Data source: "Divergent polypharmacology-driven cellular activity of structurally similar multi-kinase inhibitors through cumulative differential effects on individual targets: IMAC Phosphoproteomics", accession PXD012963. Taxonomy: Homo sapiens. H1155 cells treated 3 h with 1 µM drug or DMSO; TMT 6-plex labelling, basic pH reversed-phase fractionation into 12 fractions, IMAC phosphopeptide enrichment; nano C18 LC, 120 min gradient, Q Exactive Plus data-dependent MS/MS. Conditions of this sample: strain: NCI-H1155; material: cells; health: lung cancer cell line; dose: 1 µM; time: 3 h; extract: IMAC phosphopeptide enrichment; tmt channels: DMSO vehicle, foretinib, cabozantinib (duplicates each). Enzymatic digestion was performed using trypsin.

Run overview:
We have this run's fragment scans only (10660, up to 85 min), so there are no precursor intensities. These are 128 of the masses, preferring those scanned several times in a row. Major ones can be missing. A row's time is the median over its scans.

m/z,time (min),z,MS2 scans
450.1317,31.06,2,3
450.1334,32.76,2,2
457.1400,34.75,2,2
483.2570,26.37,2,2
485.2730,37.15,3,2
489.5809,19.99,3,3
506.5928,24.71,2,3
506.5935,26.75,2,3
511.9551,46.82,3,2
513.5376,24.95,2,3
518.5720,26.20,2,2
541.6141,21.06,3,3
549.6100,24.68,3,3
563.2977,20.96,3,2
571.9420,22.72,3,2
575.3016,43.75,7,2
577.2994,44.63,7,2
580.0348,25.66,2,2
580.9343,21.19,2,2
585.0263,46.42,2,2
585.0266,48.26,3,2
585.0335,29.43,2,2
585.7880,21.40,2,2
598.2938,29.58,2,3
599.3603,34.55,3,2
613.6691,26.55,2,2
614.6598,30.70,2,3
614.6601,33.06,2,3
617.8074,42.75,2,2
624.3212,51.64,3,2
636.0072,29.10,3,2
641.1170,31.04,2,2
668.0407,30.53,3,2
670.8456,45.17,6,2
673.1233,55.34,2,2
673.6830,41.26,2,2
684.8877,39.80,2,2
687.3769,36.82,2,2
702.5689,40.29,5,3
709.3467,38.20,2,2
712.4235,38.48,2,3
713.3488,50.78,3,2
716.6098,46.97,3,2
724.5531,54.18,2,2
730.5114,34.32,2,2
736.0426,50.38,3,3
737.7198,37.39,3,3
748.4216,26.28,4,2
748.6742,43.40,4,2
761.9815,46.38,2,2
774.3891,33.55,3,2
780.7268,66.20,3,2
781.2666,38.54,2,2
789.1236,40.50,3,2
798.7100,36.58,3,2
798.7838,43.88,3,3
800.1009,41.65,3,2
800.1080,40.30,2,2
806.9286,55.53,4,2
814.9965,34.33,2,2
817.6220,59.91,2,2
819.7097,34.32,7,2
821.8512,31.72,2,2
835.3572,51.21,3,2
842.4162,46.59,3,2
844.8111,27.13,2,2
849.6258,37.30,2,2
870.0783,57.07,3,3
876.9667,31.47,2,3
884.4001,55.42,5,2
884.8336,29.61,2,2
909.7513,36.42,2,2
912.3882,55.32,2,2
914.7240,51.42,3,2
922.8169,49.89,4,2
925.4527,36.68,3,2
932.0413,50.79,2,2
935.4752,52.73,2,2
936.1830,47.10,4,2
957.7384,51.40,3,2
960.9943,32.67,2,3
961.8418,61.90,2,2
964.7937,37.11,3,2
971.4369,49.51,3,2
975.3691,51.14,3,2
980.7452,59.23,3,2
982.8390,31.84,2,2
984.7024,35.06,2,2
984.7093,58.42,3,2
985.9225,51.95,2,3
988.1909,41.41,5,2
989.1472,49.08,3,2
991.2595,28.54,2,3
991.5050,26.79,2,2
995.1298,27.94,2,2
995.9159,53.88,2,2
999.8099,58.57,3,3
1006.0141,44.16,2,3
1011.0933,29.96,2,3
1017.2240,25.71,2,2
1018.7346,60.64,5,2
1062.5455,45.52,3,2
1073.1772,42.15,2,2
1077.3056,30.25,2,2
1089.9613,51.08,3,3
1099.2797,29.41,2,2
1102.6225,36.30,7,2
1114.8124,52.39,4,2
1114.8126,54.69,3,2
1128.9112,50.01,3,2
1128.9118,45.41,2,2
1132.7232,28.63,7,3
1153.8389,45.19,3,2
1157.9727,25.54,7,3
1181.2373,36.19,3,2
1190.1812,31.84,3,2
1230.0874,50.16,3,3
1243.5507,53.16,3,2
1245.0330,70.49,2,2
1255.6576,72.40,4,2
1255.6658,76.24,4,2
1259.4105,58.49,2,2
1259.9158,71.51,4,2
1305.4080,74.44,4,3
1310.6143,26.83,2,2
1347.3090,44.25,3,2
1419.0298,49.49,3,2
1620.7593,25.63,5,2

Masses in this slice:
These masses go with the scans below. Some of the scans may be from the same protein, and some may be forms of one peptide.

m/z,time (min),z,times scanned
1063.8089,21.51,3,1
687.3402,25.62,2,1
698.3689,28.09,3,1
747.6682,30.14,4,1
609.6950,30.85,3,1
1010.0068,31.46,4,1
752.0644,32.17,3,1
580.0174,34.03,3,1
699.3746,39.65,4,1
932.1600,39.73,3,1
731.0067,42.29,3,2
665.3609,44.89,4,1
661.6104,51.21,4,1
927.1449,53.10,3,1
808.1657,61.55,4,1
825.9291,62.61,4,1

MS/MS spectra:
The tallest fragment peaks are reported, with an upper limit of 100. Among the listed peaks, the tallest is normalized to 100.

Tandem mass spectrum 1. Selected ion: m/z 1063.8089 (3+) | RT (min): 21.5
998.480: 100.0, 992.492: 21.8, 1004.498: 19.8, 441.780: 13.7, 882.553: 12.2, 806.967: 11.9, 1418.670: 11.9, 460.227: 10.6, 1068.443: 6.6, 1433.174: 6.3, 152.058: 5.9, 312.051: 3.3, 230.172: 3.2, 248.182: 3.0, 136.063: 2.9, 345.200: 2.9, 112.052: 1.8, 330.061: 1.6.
Best candidate: (+229.16)-DDS(+79.97)HSAEDS(+79.97)EDEK(+229.16)EDHK(+229.16)NVR, low; alternatively (+229.16)-DDSHS(+79.97)AEDS(+79.97)EDEK(+229.16)EDHK(+229.16)NVR, low
Source protein: Nuclear ubiquitous casein and cyclin-dependent kinase substrate 1 (NUCKS1, Q9H1E3)
Marked peaks (top candidate): 882.553 y(5) | 441.780 y(5)^2 | 806.967 y(9)^2 | 345.200 b(1) | 460.227 b(2) | 1068.443 b(8)-H3PO4 | 230.172 whole tag

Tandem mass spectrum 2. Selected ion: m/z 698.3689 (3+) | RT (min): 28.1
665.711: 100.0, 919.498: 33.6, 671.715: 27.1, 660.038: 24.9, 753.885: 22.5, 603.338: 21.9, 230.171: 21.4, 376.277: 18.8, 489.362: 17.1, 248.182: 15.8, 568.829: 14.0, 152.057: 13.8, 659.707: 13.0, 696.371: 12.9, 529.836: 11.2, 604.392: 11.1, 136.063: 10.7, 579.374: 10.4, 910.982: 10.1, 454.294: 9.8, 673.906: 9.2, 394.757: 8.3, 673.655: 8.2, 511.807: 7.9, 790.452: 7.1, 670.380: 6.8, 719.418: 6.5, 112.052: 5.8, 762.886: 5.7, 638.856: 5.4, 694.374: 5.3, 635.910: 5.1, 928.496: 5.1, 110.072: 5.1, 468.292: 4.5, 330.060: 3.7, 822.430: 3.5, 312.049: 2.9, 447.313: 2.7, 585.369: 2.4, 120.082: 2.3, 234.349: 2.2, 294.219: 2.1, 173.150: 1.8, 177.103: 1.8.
Best candidate: (+229.16)-K(+229.16)SNFSNS(+79.97)ADDIK(+229.16), very high
Source protein: Chromobox protein homolog 5 (CBX5, P45973)
Marked peaks: 376.277 y(1) | 489.362 y(2) | 604.392 y(3) | 719.418 y(4) | 790.452 y(5) | 294.219 b(1)^2 | 394.757 b(3)^2 | 468.292 b(4)^2 | 511.807 b(5)^2 | 568.829 b(6)^2 | 603.338 b(7)-H3PO4^2 | 638.856 b(8)-H3PO4^2 | 696.371 b(9)-H3PO4^2 | 753.885 b(10)-H3PO4^2 | 665.711 prec-H3PO4^3 | 120.082 Imm-F | 230.171 whole tag

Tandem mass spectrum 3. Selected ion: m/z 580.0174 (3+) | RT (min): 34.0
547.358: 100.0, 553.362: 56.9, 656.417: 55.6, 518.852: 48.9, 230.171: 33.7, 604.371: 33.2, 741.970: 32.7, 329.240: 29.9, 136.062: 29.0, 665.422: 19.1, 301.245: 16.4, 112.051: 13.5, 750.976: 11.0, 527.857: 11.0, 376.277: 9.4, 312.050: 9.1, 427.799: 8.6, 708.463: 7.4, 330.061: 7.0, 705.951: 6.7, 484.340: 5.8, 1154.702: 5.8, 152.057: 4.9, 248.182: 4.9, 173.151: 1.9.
Best candidate: (+229.16)-VPAK(+229.16)LS(+79.97)PMK(+229.16), very high
Source protein: Nuclear pore complex protein Nup214 (NUP214, P35658)
Marked peaks: 376.277 y(1) | 604.371 y(3) | 329.240 b(1) | 427.799 b(4)^2 | 484.340 b(5)^2 | 656.417 y(8)-H3PO4^2 | 518.852 b(6)-H3PO4^2 | 301.245 a(1) | 547.358 prec-H3PO4^3 | 230.171 whole tag

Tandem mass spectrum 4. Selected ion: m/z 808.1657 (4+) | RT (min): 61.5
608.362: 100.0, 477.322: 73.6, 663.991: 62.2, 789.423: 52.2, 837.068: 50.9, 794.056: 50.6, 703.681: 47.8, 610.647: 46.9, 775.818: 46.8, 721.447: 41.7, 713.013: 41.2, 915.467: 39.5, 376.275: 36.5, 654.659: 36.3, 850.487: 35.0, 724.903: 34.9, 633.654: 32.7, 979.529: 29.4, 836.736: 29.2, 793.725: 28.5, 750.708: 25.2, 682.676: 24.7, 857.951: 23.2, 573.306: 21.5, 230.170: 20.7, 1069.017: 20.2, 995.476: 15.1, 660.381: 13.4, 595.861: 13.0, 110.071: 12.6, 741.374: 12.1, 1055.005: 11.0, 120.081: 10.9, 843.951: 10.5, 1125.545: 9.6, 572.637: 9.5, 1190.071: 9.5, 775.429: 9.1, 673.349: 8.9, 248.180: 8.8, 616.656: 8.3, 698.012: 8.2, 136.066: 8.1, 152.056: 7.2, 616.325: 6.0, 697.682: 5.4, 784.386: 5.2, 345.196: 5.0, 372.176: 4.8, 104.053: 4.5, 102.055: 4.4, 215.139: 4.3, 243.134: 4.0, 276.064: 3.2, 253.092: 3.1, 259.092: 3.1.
Best candidate: [+229.1629]-DIDFLK[+229.1629]EEEHDC[+58.0055]FLEEIMTK[+229.1629], high
Source protein: Inosine-5'-monophosphate dehydrogenase 2 (IMPDH2, P12268)
Marked peaks: 376.275 y(1) | 477.322 y(2) | 608.362 y(3) | 721.447 y(4) | 850.487 y(5) | 979.529 y(6) | 345.196 b(1) | 573.306 b(3) | 595.861 b(6)^2 | 660.381 b(7)^2 | 724.903 b(8)^2 | 789.423 b(9)^2 | 857.951 b(10)^2 | 915.467 b(11)^2 | 610.647 b(11)^3 | 794.056 b(15)^3 | 837.068 b(16)^3 | 1190.071 y(15)-H2O^2 | 215.139 int(LE-CO) | 243.134 int(LE) | 253.092 int(HD) | 259.092 int(EE) | 372.176 int(LEE) | 102.055 Imm-E | 104.053 Imm-M | 110.071 Imm-H | 120.081 Imm-F | 230.170 whole tag

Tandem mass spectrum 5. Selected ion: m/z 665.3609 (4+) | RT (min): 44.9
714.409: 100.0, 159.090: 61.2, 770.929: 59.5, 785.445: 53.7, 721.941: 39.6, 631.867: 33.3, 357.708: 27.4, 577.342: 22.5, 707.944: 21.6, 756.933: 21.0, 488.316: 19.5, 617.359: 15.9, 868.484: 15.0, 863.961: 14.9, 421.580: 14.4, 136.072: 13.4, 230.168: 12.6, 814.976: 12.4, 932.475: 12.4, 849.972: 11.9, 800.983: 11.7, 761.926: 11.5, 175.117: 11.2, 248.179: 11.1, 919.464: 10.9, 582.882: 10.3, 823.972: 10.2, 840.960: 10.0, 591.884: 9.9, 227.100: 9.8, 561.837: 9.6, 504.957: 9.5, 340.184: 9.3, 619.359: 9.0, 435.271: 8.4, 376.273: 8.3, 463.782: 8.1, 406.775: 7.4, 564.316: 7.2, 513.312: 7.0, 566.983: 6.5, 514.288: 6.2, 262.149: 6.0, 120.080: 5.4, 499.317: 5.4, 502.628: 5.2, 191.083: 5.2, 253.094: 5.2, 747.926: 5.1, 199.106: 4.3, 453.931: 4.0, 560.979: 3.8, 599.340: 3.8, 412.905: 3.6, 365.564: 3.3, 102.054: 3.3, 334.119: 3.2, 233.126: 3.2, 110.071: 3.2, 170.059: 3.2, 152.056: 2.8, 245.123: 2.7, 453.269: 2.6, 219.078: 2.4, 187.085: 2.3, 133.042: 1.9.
Best candidate: (+229.16)-RK(+229.16)S(+79.97)LVGTPYWM(+15.99)APELISR, high; alternatively (+229.16)-RK(+229.16)SLVGT(+79.97)PYWM(+15.99)APELISR, very low
Source protein: Serine/threonine-protein kinase PAK 4 (PAK4, O96013)
Marked peaks (top candidate): 175.117 y(1) | 262.149 y(2) | 488.316 y(4) | 617.359 y(5) | 714.409 y(6) | 357.708 y(6)^2 | 785.445 y(7) | 932.475 y(8) | 561.837 b(5)^2 | 770.929 b(9)^2 | 514.288 b(9)^3 | 863.961 b(10)^2 | 245.123 y(2)-NH3 | 599.340 y(5)-H2O | 868.484 y(8)-CH4SO | 406.775 b(3)-H3PO4^2 | 591.884 b(7)-H3PO4^2 | 631.867 b(7)-H2O^2 | 721.941 b(9)-H3PO4^2 | 761.926 b(9)-H2O^2 | 814.976 b(10)-H3PO4^2 | 191.083 int(M(+15.99)A-CO) | 199.106 int(TP) | 219.078 int(M(+15.99)A) | 227.100 int(PE) | 334.119 int(WM(+15.99)) | 340.184 int(PEL) | 453.269 int(PELI) | 102.054 Imm-E | 159.090 Imm-W | 230.168 whole tag

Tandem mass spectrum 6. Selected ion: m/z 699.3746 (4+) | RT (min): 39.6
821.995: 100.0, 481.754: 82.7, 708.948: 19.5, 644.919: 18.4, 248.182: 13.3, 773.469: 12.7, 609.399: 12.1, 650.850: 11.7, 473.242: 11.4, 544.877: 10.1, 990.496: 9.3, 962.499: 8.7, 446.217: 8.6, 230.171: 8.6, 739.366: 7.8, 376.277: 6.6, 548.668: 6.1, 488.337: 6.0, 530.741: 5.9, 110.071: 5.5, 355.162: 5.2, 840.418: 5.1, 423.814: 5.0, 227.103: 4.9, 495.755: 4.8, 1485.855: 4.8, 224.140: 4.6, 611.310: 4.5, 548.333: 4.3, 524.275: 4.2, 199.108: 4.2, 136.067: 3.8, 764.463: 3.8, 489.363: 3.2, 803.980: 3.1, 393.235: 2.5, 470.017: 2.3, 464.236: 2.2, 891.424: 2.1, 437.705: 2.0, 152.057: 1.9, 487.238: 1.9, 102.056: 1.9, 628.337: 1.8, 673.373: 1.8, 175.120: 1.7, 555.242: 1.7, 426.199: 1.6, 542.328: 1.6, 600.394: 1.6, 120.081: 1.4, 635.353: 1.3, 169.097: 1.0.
Best candidate: (+229.16)-YMSQM(+15.99)S(+79.97)VPEQAELEK(+229.16)LK(+229.16), very high
Source protein: Pericentriolar material 1 protein (PCM1, Q15154)
Marked peaks: 376.277 y(1) | 489.363 y(2) | 423.814 y(3)^2 | 488.337 y(4)^2 | 544.877 y(5)^2 | 609.399 y(6)^2 | 644.919 y(7)^2 | 708.948 y(8)^2 | 773.469 y(9)^2 | 821.995 y(10)^2 | 548.333 y(10)^3 | 393.235 b(1) | 524.275 b(2) | 611.310 b(3) | 739.366 b(4) | 600.394 y(6)-H2O^2 | 764.463 y(9)-H2O^2 | 199.108 int(PE-CO) | 227.103 int(PE) | 355.162 int(PEQ) | 426.199 int(PEQA) | 555.242 int(PEQAE) | 102.056 Imm-E | 230.171 whole tag | 548.668 y(10)^3 13C

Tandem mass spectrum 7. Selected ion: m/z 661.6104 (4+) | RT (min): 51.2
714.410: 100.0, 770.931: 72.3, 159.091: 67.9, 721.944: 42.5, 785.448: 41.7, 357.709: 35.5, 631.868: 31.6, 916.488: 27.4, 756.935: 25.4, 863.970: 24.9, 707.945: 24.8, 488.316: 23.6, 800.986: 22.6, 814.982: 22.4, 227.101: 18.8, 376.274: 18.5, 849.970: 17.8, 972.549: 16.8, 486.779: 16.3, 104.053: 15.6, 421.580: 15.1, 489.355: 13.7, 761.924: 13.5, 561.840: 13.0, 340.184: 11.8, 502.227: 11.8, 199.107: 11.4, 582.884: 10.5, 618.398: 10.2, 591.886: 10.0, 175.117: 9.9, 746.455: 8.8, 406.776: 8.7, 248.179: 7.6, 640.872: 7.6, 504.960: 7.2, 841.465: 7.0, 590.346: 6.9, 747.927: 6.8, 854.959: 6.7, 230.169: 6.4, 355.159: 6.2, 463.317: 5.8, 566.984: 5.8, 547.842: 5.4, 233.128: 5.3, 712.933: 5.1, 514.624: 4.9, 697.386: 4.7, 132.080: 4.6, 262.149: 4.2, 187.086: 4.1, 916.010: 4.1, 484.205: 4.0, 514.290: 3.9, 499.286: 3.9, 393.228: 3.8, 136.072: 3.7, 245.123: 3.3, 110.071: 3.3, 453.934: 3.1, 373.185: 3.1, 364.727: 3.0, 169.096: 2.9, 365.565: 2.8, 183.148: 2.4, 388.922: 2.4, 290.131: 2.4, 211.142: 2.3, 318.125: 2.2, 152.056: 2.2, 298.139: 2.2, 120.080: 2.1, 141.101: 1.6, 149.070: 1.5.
Best candidate: (+229.16)-RK(+229.16)S(+79.97)LVGTPYWMAPELISR selected as M+1, very high
Source protein: Serine/threonine-protein kinase PAK 4 (PAK4, O96013)
Marked peaks: 175.117 y(1) | 262.149 y(2) | 488.316 y(4) | 714.410 y(6) | 357.709 y(6)^2 | 785.448 y(7) | 393.228 y(7)^2 | 916.488 y(8) | 561.840 b(5)^2 | 590.346 b(6)^2 | 640.872 b(7)^2 | 770.931 b(9)^2 | 514.290 b(9)^3 | 863.970 b(10)^2 | 245.123 y(2)-NH3 | 697.386 y(6)-NH3 | 406.776 b(3)-H3PO4^2 | 463.317 b(4)-H3PO4^2 | 591.886 b(7)-H3PO4^2 | 631.868 b(7)-H2O^2 | 721.944 b(9)-H3PO4^2 | 761.924 b(9)-H2O^2 | 814.982 b(10)-H3PO4^2 | 854.959 b(10)-H2O^2 | 141.101 int(AP-CO) | 169.096 int(AP) | 199.107 int(TP) | 227.101 int(PE) | 290.131 int(WM-CO) | 298.139 int(APE) | 318.125 int(WM) | 340.184 int(PEL) | 104.053 Imm-M | 136.072 Imm-Y | 159.091 Imm-W | 230.169 whole tag | 514.624 b(9)^3 13C

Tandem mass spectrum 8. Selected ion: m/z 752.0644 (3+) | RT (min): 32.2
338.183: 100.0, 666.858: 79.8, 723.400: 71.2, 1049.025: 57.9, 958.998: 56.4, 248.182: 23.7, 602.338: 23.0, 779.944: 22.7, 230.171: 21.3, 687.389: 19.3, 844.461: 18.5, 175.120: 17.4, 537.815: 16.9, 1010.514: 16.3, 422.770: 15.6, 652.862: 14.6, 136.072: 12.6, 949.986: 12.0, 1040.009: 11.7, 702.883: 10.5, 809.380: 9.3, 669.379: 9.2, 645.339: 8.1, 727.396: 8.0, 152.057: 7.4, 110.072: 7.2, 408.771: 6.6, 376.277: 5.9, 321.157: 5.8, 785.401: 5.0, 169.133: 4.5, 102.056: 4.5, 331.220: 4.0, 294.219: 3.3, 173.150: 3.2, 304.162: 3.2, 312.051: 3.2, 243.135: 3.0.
Best candidate: (+229.16)-K(+229.16)QETEEELIENDYR, very high
Source protein: Coiled-coil domain-containing protein 138 (CCDC138, Q96M89)
Marked peaks: 175.120 y(1) | 338.183 y(2) | 809.380 y(6) | 294.219 b(1)^2 | 422.770 b(3)^2 | 537.815 b(5)^2 | 602.338 b(6)^2 | 666.858 b(7)^2 | 723.400 b(8)^2 | 779.944 b(9)^2 | 844.461 b(10)^2 | 958.998 b(12)^2 | 321.157 y(2)-NH3 | 949.986 b(12)-H2O^2 | 243.135 int(EL) | 102.056 Imm-E | 230.171 whole tag

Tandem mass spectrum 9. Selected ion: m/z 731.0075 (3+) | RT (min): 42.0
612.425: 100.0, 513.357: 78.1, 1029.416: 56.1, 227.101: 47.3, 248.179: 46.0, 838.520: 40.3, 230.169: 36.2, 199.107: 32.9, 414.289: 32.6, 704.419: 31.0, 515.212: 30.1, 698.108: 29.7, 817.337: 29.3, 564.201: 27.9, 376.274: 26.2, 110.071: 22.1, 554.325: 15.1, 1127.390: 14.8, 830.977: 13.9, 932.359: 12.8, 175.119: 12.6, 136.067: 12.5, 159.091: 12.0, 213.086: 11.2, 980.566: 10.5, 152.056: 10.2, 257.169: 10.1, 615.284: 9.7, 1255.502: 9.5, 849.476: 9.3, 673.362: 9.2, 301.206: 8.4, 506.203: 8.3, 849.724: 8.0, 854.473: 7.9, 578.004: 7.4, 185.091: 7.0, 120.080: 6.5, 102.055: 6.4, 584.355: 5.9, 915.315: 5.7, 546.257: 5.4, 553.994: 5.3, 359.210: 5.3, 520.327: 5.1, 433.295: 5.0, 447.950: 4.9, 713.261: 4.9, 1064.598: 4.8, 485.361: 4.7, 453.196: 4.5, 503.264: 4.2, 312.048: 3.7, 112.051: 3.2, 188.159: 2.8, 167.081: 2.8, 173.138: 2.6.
Best candidate: (+229.16)-ALVVPEPEPDSDS(+79.97)NQER, very high
Source protein: E3 ubiquitin-protein ligase BRE1A (RNF20, Q5VTR2)
Marked peaks: 175.119 y(1) | 546.257 y(4) | 713.261 y(5) | 915.315 y(7) | 1127.390 y(9) | 564.201 y(9)^2 | 301.206 b(1) | 414.289 b(2) | 513.357 b(3) | 612.425 b(4) | 838.520 b(6) | 615.284 y(5)-H3PO4 | 817.337 y(7)-H3PO4 | 932.359 y(8)-H3PO4 | 1029.416 y(9)-H3PO4 | 515.212 y(9)-H3PO4^2 | 1255.502 y(11)-H3PO4 | 485.361 a(3) | 185.091 int(PD-CO) | 199.107 int(PE-CO) | 213.086 int(PD) | 227.101 int(PE) | 453.196 int(PEPE) | 102.055 Imm-E | 230.169 whole tag

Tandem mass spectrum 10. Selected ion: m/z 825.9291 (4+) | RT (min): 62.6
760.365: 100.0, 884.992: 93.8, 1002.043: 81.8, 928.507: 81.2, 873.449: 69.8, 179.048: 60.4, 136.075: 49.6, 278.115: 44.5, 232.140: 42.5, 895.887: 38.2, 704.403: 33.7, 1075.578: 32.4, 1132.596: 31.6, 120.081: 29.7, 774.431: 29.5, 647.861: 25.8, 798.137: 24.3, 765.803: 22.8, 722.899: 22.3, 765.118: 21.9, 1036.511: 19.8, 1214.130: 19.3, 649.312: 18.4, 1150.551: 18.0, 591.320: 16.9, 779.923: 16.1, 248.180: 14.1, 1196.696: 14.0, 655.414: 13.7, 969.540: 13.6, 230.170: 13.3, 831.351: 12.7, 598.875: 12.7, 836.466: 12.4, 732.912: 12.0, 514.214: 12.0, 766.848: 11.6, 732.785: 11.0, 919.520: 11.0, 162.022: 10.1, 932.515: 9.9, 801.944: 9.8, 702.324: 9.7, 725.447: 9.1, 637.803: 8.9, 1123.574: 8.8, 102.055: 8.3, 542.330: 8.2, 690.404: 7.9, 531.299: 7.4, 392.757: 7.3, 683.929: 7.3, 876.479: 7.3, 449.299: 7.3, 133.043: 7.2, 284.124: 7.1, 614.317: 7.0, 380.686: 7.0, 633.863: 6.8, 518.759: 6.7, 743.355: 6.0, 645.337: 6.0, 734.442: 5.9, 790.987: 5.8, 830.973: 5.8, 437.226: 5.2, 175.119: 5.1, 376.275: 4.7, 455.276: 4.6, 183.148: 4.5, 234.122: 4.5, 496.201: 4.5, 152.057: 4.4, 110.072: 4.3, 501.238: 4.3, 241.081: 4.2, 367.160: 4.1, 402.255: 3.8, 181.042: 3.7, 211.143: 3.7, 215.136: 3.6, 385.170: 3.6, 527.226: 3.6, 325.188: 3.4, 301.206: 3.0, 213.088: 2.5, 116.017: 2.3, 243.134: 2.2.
Best candidate: (+229.16)-ATENDIYNFFSPLNPVRVHIEIGPDGR selected as M+1, very high
Source protein: Heterogeneous nuclear ribonucleoprotein H (HNRNPH1, P31943) (or a close relative)
Marked peaks: 175.119 y(1) | 232.140 y(2) | 501.238 y(5) | 614.317 y(6) | 722.899 y(13)^2 | 779.923 y(14)^2 | 836.466 y(15)^2 | 884.992 y(16)^2 | 928.507 y(17)^2 | 1002.043 y(18)^2 | 1075.578 y(19)^2 | 1132.596 y(20)^2 | 1214.130 y(21)^2 | 301.206 b(1) | 402.255 b(2) | 531.299 b(3) | 645.337 b(4) | 760.365 b(5) | 873.449 b(6) | 1036.511 b(7) | 1150.551 b(8) | 876.479 y(16)-NH3^2 | 183.148 int(PL-CO) | 211.143 int(PL) | 213.088 int(PD) | 243.134 int(IE) | 278.115 int(YN) | 325.188 int(PLN) | 102.055 Imm-E | 110.072 Imm-H | 120.081 Imm-F | 136.075 Imm-Y | 230.170 whole tag

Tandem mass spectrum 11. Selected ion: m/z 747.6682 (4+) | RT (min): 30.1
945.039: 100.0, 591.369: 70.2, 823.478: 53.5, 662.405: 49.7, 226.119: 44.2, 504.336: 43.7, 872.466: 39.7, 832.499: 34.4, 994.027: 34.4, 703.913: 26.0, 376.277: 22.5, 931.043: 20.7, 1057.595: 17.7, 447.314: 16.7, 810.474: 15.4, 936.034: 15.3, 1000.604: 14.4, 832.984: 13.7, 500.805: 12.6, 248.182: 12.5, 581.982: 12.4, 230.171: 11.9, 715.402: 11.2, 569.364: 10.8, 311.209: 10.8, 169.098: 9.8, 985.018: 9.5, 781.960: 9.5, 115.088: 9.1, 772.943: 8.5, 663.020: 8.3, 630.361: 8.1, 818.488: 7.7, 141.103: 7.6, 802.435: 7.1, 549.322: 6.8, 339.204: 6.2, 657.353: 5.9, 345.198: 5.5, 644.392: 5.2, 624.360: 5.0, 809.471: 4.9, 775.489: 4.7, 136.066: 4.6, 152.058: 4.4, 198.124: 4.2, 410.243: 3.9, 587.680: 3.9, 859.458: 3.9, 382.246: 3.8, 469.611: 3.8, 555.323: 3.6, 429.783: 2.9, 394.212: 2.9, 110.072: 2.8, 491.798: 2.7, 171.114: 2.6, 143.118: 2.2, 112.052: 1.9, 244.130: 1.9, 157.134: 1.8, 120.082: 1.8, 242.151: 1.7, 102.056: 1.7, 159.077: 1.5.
Best candidate: (+229.16)-DK(+229.16)RPLS(+79.97)GPDVGTPQPAGLASGAK(+229.16) selected as M+1, very high
Source protein: Serine/threonine-protein kinase PAK 4 (PAK4, O96013)
Marked peaks: 376.277 y(1) | 447.314 y(2) | 504.336 y(3) | 591.369 y(4) | 662.405 y(5) | 775.489 y(6) | 1000.604 y(9) | 500.805 y(9)^2 | 345.198 b(1) | 429.783 b(3)^2 | 802.435 b(10)^2 | 994.027 b(14)^2 | 663.020 b(14)^3 | 644.392 y(5)-H2O | 491.798 y(9)-H2O^2 | 569.364 b(6)-H3PO4^2 | 703.913 b(9)-H3PO4^2 | 781.960 b(11)-H3PO4^2 | 872.466 b(12)-H2O^2 | 945.039 b(14)-H3PO4^2 | 985.018 b(14)-H2O^2 | 1057.595 b(17)-H3PO4^2 | 141.103 int(PA-CO) | 143.118 int(GL-CO) | 159.077 int(GT) | 169.098 int(PA) | 171.114 int(GL) | 198.124 int(PQ-CO) | 226.119 int(PQ) | 242.151 int(AGL) | 339.204 int(PAGL) | 394.212 int(PQPA) | 410.243 int(PAGLA) | 230.171 whole tag

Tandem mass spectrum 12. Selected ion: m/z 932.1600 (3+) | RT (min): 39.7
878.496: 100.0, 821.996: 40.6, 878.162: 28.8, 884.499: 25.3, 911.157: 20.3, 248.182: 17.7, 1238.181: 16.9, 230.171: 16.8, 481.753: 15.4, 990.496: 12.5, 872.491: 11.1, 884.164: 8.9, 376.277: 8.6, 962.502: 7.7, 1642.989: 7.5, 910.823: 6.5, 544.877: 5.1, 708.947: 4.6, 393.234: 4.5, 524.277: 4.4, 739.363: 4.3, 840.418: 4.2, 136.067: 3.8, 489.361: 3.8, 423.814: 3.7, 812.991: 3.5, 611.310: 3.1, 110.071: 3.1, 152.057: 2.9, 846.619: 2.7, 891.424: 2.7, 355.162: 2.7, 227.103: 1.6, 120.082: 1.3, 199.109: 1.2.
The same neutral mass as scan 6, in a different charge state and at about the same time. Recurring here: scan 6's b(3), b(4), y(1), y(2), y(3)^2, y(5)^2, y(8)^2 and y(10)^2.
Best candidate: (+229.16)-YMSQM(+15.99)S(+79.97)VPEQAELEK(+229.16)LK(+229.16), very high
Source protein: Pericentriolar material 1 protein (PCM1, Q15154)
Marked peaks: 376.277 y(1) | 489.361 y(2) | 846.619 y(3) | 423.814 y(3)^2 | 544.877 y(5)^2 | 708.947 y(8)^2 | 1642.989 y(10) | 821.996 y(10)^2 | 393.234 b(1) | 524.277 b(2) | 611.310 b(3) | 739.363 b(4) | 812.991 y(10)-H2O^2 | 910.823 prec-CH4SO^3 | 355.162 int(PEQ) | 230.171 whole tag | 911.157 prec-CH4SO^3 13C

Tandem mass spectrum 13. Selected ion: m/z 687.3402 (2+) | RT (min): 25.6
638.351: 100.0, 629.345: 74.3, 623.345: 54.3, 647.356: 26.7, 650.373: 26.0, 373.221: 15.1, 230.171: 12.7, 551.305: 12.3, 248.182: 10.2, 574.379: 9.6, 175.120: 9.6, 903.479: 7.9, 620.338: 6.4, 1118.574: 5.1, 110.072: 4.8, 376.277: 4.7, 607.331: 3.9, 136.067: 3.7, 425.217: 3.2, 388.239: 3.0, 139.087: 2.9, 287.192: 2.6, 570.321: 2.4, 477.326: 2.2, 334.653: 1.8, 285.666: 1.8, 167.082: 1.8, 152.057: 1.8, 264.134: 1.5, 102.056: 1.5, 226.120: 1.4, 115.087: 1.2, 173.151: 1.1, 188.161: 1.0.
Best candidate: (+229.16)-GTYVPSS(+79.97)PTR, moderate; alternatively (+229.16)-GTYVPS(+79.97)SPTR, very low
Source protein: WD repeat domain phosphoinositide-interacting protein 2 (WIPI2, Q9Y4P8)
Marked peaks (top candidate): 175.120 y(1) | 373.221 y(3) | 287.192 b(1) | 388.239 b(2) | 551.305 b(3) | 650.373 b(4) | 903.479 b(7)-H3PO4 | 638.351 prec-H3PO4^2 | 230.171 whole tag

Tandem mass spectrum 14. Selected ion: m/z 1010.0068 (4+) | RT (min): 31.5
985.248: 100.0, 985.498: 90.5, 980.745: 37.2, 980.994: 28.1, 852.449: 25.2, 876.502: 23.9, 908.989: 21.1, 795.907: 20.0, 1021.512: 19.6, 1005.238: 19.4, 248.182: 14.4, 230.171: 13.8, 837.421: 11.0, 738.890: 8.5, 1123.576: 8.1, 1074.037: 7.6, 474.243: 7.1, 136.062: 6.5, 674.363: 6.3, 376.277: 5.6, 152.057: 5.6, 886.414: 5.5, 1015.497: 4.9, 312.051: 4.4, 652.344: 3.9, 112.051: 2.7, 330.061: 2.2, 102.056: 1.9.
Best candidate: (+229.16)-EDTQK(+229.16)ASEENLLSSSSVPSADRDSS(+79.97)PTTNSK(+229.16) selected as M+2, low; alternatively (+229.16)-EDTQK(+229.16)ASEENLLSSSSVPSADRDS(+79.97)SPTTNSK(+229.16) selected as M+2, very low; alternatively (+229.16)-EDTQK(+229.16)ASEENLLSSSSVPS(+79.97)ADRDSSPTTNSK(+229.16) selected as M+2, very low
Source protein: Eukaryotic translation initiation factor 4E transporter (EIF4ENIF1, Q9NRA8)
Marked peaks (top candidate): 376.277 y(1) | 876.502 y(6) | 886.414 y(14)^2 | 474.243 b(2) | 674.363 b(8)^2 | 738.890 b(9)^2 | 795.907 b(10)^2 | 852.449 b(11)^2 | 908.989 b(12)^2 | 652.344 y(10)-H3PO4^2 | 837.421 y(14)-H3PO4^2 | 1123.576 b(17)-H2O^2 | 1005.238 prec-NH3^4 | 102.056 Imm-E | 230.171 whole tag

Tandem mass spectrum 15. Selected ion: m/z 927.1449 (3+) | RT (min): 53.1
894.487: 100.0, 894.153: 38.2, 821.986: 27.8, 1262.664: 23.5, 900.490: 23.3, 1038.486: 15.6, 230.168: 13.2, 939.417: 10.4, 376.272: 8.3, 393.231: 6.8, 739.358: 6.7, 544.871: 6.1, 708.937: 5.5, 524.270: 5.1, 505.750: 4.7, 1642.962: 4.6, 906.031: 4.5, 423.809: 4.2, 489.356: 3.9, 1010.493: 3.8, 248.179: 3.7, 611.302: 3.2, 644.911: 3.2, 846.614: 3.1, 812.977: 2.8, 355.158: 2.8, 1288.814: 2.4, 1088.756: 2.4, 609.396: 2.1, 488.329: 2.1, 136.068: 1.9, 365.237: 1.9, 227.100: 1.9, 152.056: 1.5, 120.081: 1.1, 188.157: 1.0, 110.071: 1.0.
Best candidate: (+229.16)-YMSQMS(+79.97)VPEQAELEK(+229.16)LK(+229.16) selected as M+1, very high
Source protein: Pericentriolar material 1 protein (PCM1, Q15154)
Marked peaks: 376.272 y(1) | 489.356 y(2) | 846.614 y(3) | 423.809 y(3)^2 | 488.329 y(4)^2 | 544.871 y(5)^2 | 609.396 y(6)^2 | 1288.814 y(7) | 644.911 y(7)^2 | 708.937 y(8)^2 | 1642.962 y(10) | 821.986 y(10)^2 | 393.231 b(1) | 524.270 b(2) | 611.302 b(3) | 739.358 b(4) | 812.977 y(10)-H2O^2 | 906.031 y(12)-H3PO4^2 | 939.417 b(6)-H3PO4 | 1038.486 b(7)-H3PO4 | 365.237 a(1) | 894.153 prec-H3PO4^3 | 227.100 int(PE) | 355.158 int(PEQ) | 230.168 whole tag | 894.487 prec-H3PO4^3 13C

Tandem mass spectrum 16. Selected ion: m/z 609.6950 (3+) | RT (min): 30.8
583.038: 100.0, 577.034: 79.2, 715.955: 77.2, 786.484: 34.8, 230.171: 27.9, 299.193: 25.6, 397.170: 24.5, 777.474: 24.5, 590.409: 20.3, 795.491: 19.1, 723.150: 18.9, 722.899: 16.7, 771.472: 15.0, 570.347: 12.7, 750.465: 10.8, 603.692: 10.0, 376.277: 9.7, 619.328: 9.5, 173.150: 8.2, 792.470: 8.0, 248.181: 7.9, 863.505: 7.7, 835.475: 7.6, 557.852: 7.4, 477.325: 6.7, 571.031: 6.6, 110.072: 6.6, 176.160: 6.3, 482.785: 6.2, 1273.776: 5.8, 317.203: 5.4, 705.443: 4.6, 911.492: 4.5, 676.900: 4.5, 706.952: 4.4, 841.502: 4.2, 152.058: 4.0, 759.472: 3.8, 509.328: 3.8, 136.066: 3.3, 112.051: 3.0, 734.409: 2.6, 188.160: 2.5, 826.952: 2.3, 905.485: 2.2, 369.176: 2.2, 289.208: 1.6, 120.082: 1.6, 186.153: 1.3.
Best candidate: (+229.16)-S(+79.97)PIK(+229.16)ASDLTK(+229.16), very high
Source protein: Deoxynucleotidyltransferase terminal-interacting protein 2 (DNTTIP2, Q5QJE6)
Marked peaks: 376.277 y(1) | 477.325 y(2) | 590.409 y(3) | 705.443 y(4) | 792.470 y(5) | 863.505 y(6) | 715.955 y(9)^2 | 397.170 b(1) | 482.785 b(4)^2 | 706.952 y(9)-H2O^2 | 509.328 b(3)-H3PO4 | 570.347 b(7)-H3PO4^2 | 369.176 a(1) | 577.034 prec-H3PO4^3 | 603.692 prec-H2O^3 | 841.502 int(PIK(+229.16)ASD) | 230.171 whole tag

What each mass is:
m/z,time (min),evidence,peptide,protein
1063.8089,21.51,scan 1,(+229.16)-DDS(+79.97)HSAEDS(+79.97)EDEK(+229.16)EDHK(+229.16)NVR (site uncertain),NUCKS1
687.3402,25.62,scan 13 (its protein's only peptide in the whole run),(+229.16)-GTYVPSS(+79.97)PTR (site uncertain),WIPI2 (rests on one peptide)
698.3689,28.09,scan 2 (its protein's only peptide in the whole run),(+229.16)-K(+229.16)SNFSNS(+79.97)ADDIK(+229.16),CBX5 (rests on one peptide)
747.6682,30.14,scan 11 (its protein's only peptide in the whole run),(+229.16)-DK(+229.16)RPLS(+79.97)GPDVGTPQPAGLASGAK(+229.16) selected as M+1,PAK4 (rests on one peptide)
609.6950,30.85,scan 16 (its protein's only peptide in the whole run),(+229.16)-S(+79.97)PIK(+229.16)ASDLTK(+229.16),DNTTIP2 (rests on one peptide)
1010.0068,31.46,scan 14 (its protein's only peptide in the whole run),(+229.16)-EDTQK(+229.16)ASEENLLSSSSVPSADRDSS(+79.97)PTTNSK(+229.16) selected as M+2 (site uncertain),EIF4ENIF1 (rests on one peptide)
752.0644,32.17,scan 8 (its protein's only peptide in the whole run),(+229.16)-K(+229.16)QETEEELIENDYR,CCDC138 (rests on one peptide)
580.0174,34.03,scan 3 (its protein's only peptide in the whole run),(+229.16)-VPAK(+229.16)LS(+79.97)PMK(+229.16),NUP214 (rests on one peptide)
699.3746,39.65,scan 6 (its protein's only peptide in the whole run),(+229.16)-YMSQM(+15.99)S(+79.97)VPEQAELEK(+229.16)LK(+229.16),PCM1 (rests on one peptide)
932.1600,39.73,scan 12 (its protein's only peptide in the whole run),(+229.16)-YMSQM(+15.99)S(+79.97)VPEQAELEK(+229.16)LK(+229.16),PCM1 (rests on one peptide)
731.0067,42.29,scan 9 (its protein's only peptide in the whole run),(+229.16)-ALVVPEPEPDSDS(+79.97)NQER,RNF20 (rests on one peptide)
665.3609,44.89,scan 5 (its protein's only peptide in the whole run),(+229.16)-RK(+229.16)S(+79.97)LVGTPYWM(+15.99)APELISR (site uncertain),PAK4 (rests on one peptide)
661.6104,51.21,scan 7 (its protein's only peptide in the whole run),(+229.16)-RK(+229.16)S(+79.97)LVGTPYWMAPELISR selected as M+1,PAK4 (rests on one peptide)
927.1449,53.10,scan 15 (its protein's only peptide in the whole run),(+229.16)-YMSQMS(+79.97)VPEQAELEK(+229.16)LK(+229.16) selected as M+1,PCM1 (rests on one peptide)
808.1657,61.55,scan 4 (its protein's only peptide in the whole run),[+229.1629]-DIDFLK[+229.1629]EEEHDC[+58.0055]FLEEIMTK[+229.1629],IMPDH2 (rests on one peptide)
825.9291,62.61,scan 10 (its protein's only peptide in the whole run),(+229.16)-ATENDIYNFFSPLNPVRVHIEIGPDGR selected as M+1,HNRNPH1 (or a close relative) (rests on one peptide)

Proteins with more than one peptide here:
- Scans 5, 7 and 11: 2 peptides of Serine/threonine-protein kinase PAK 4 (PAK4, O96013). These scans cover residues 176-198 and 472-489 of its 591 residues.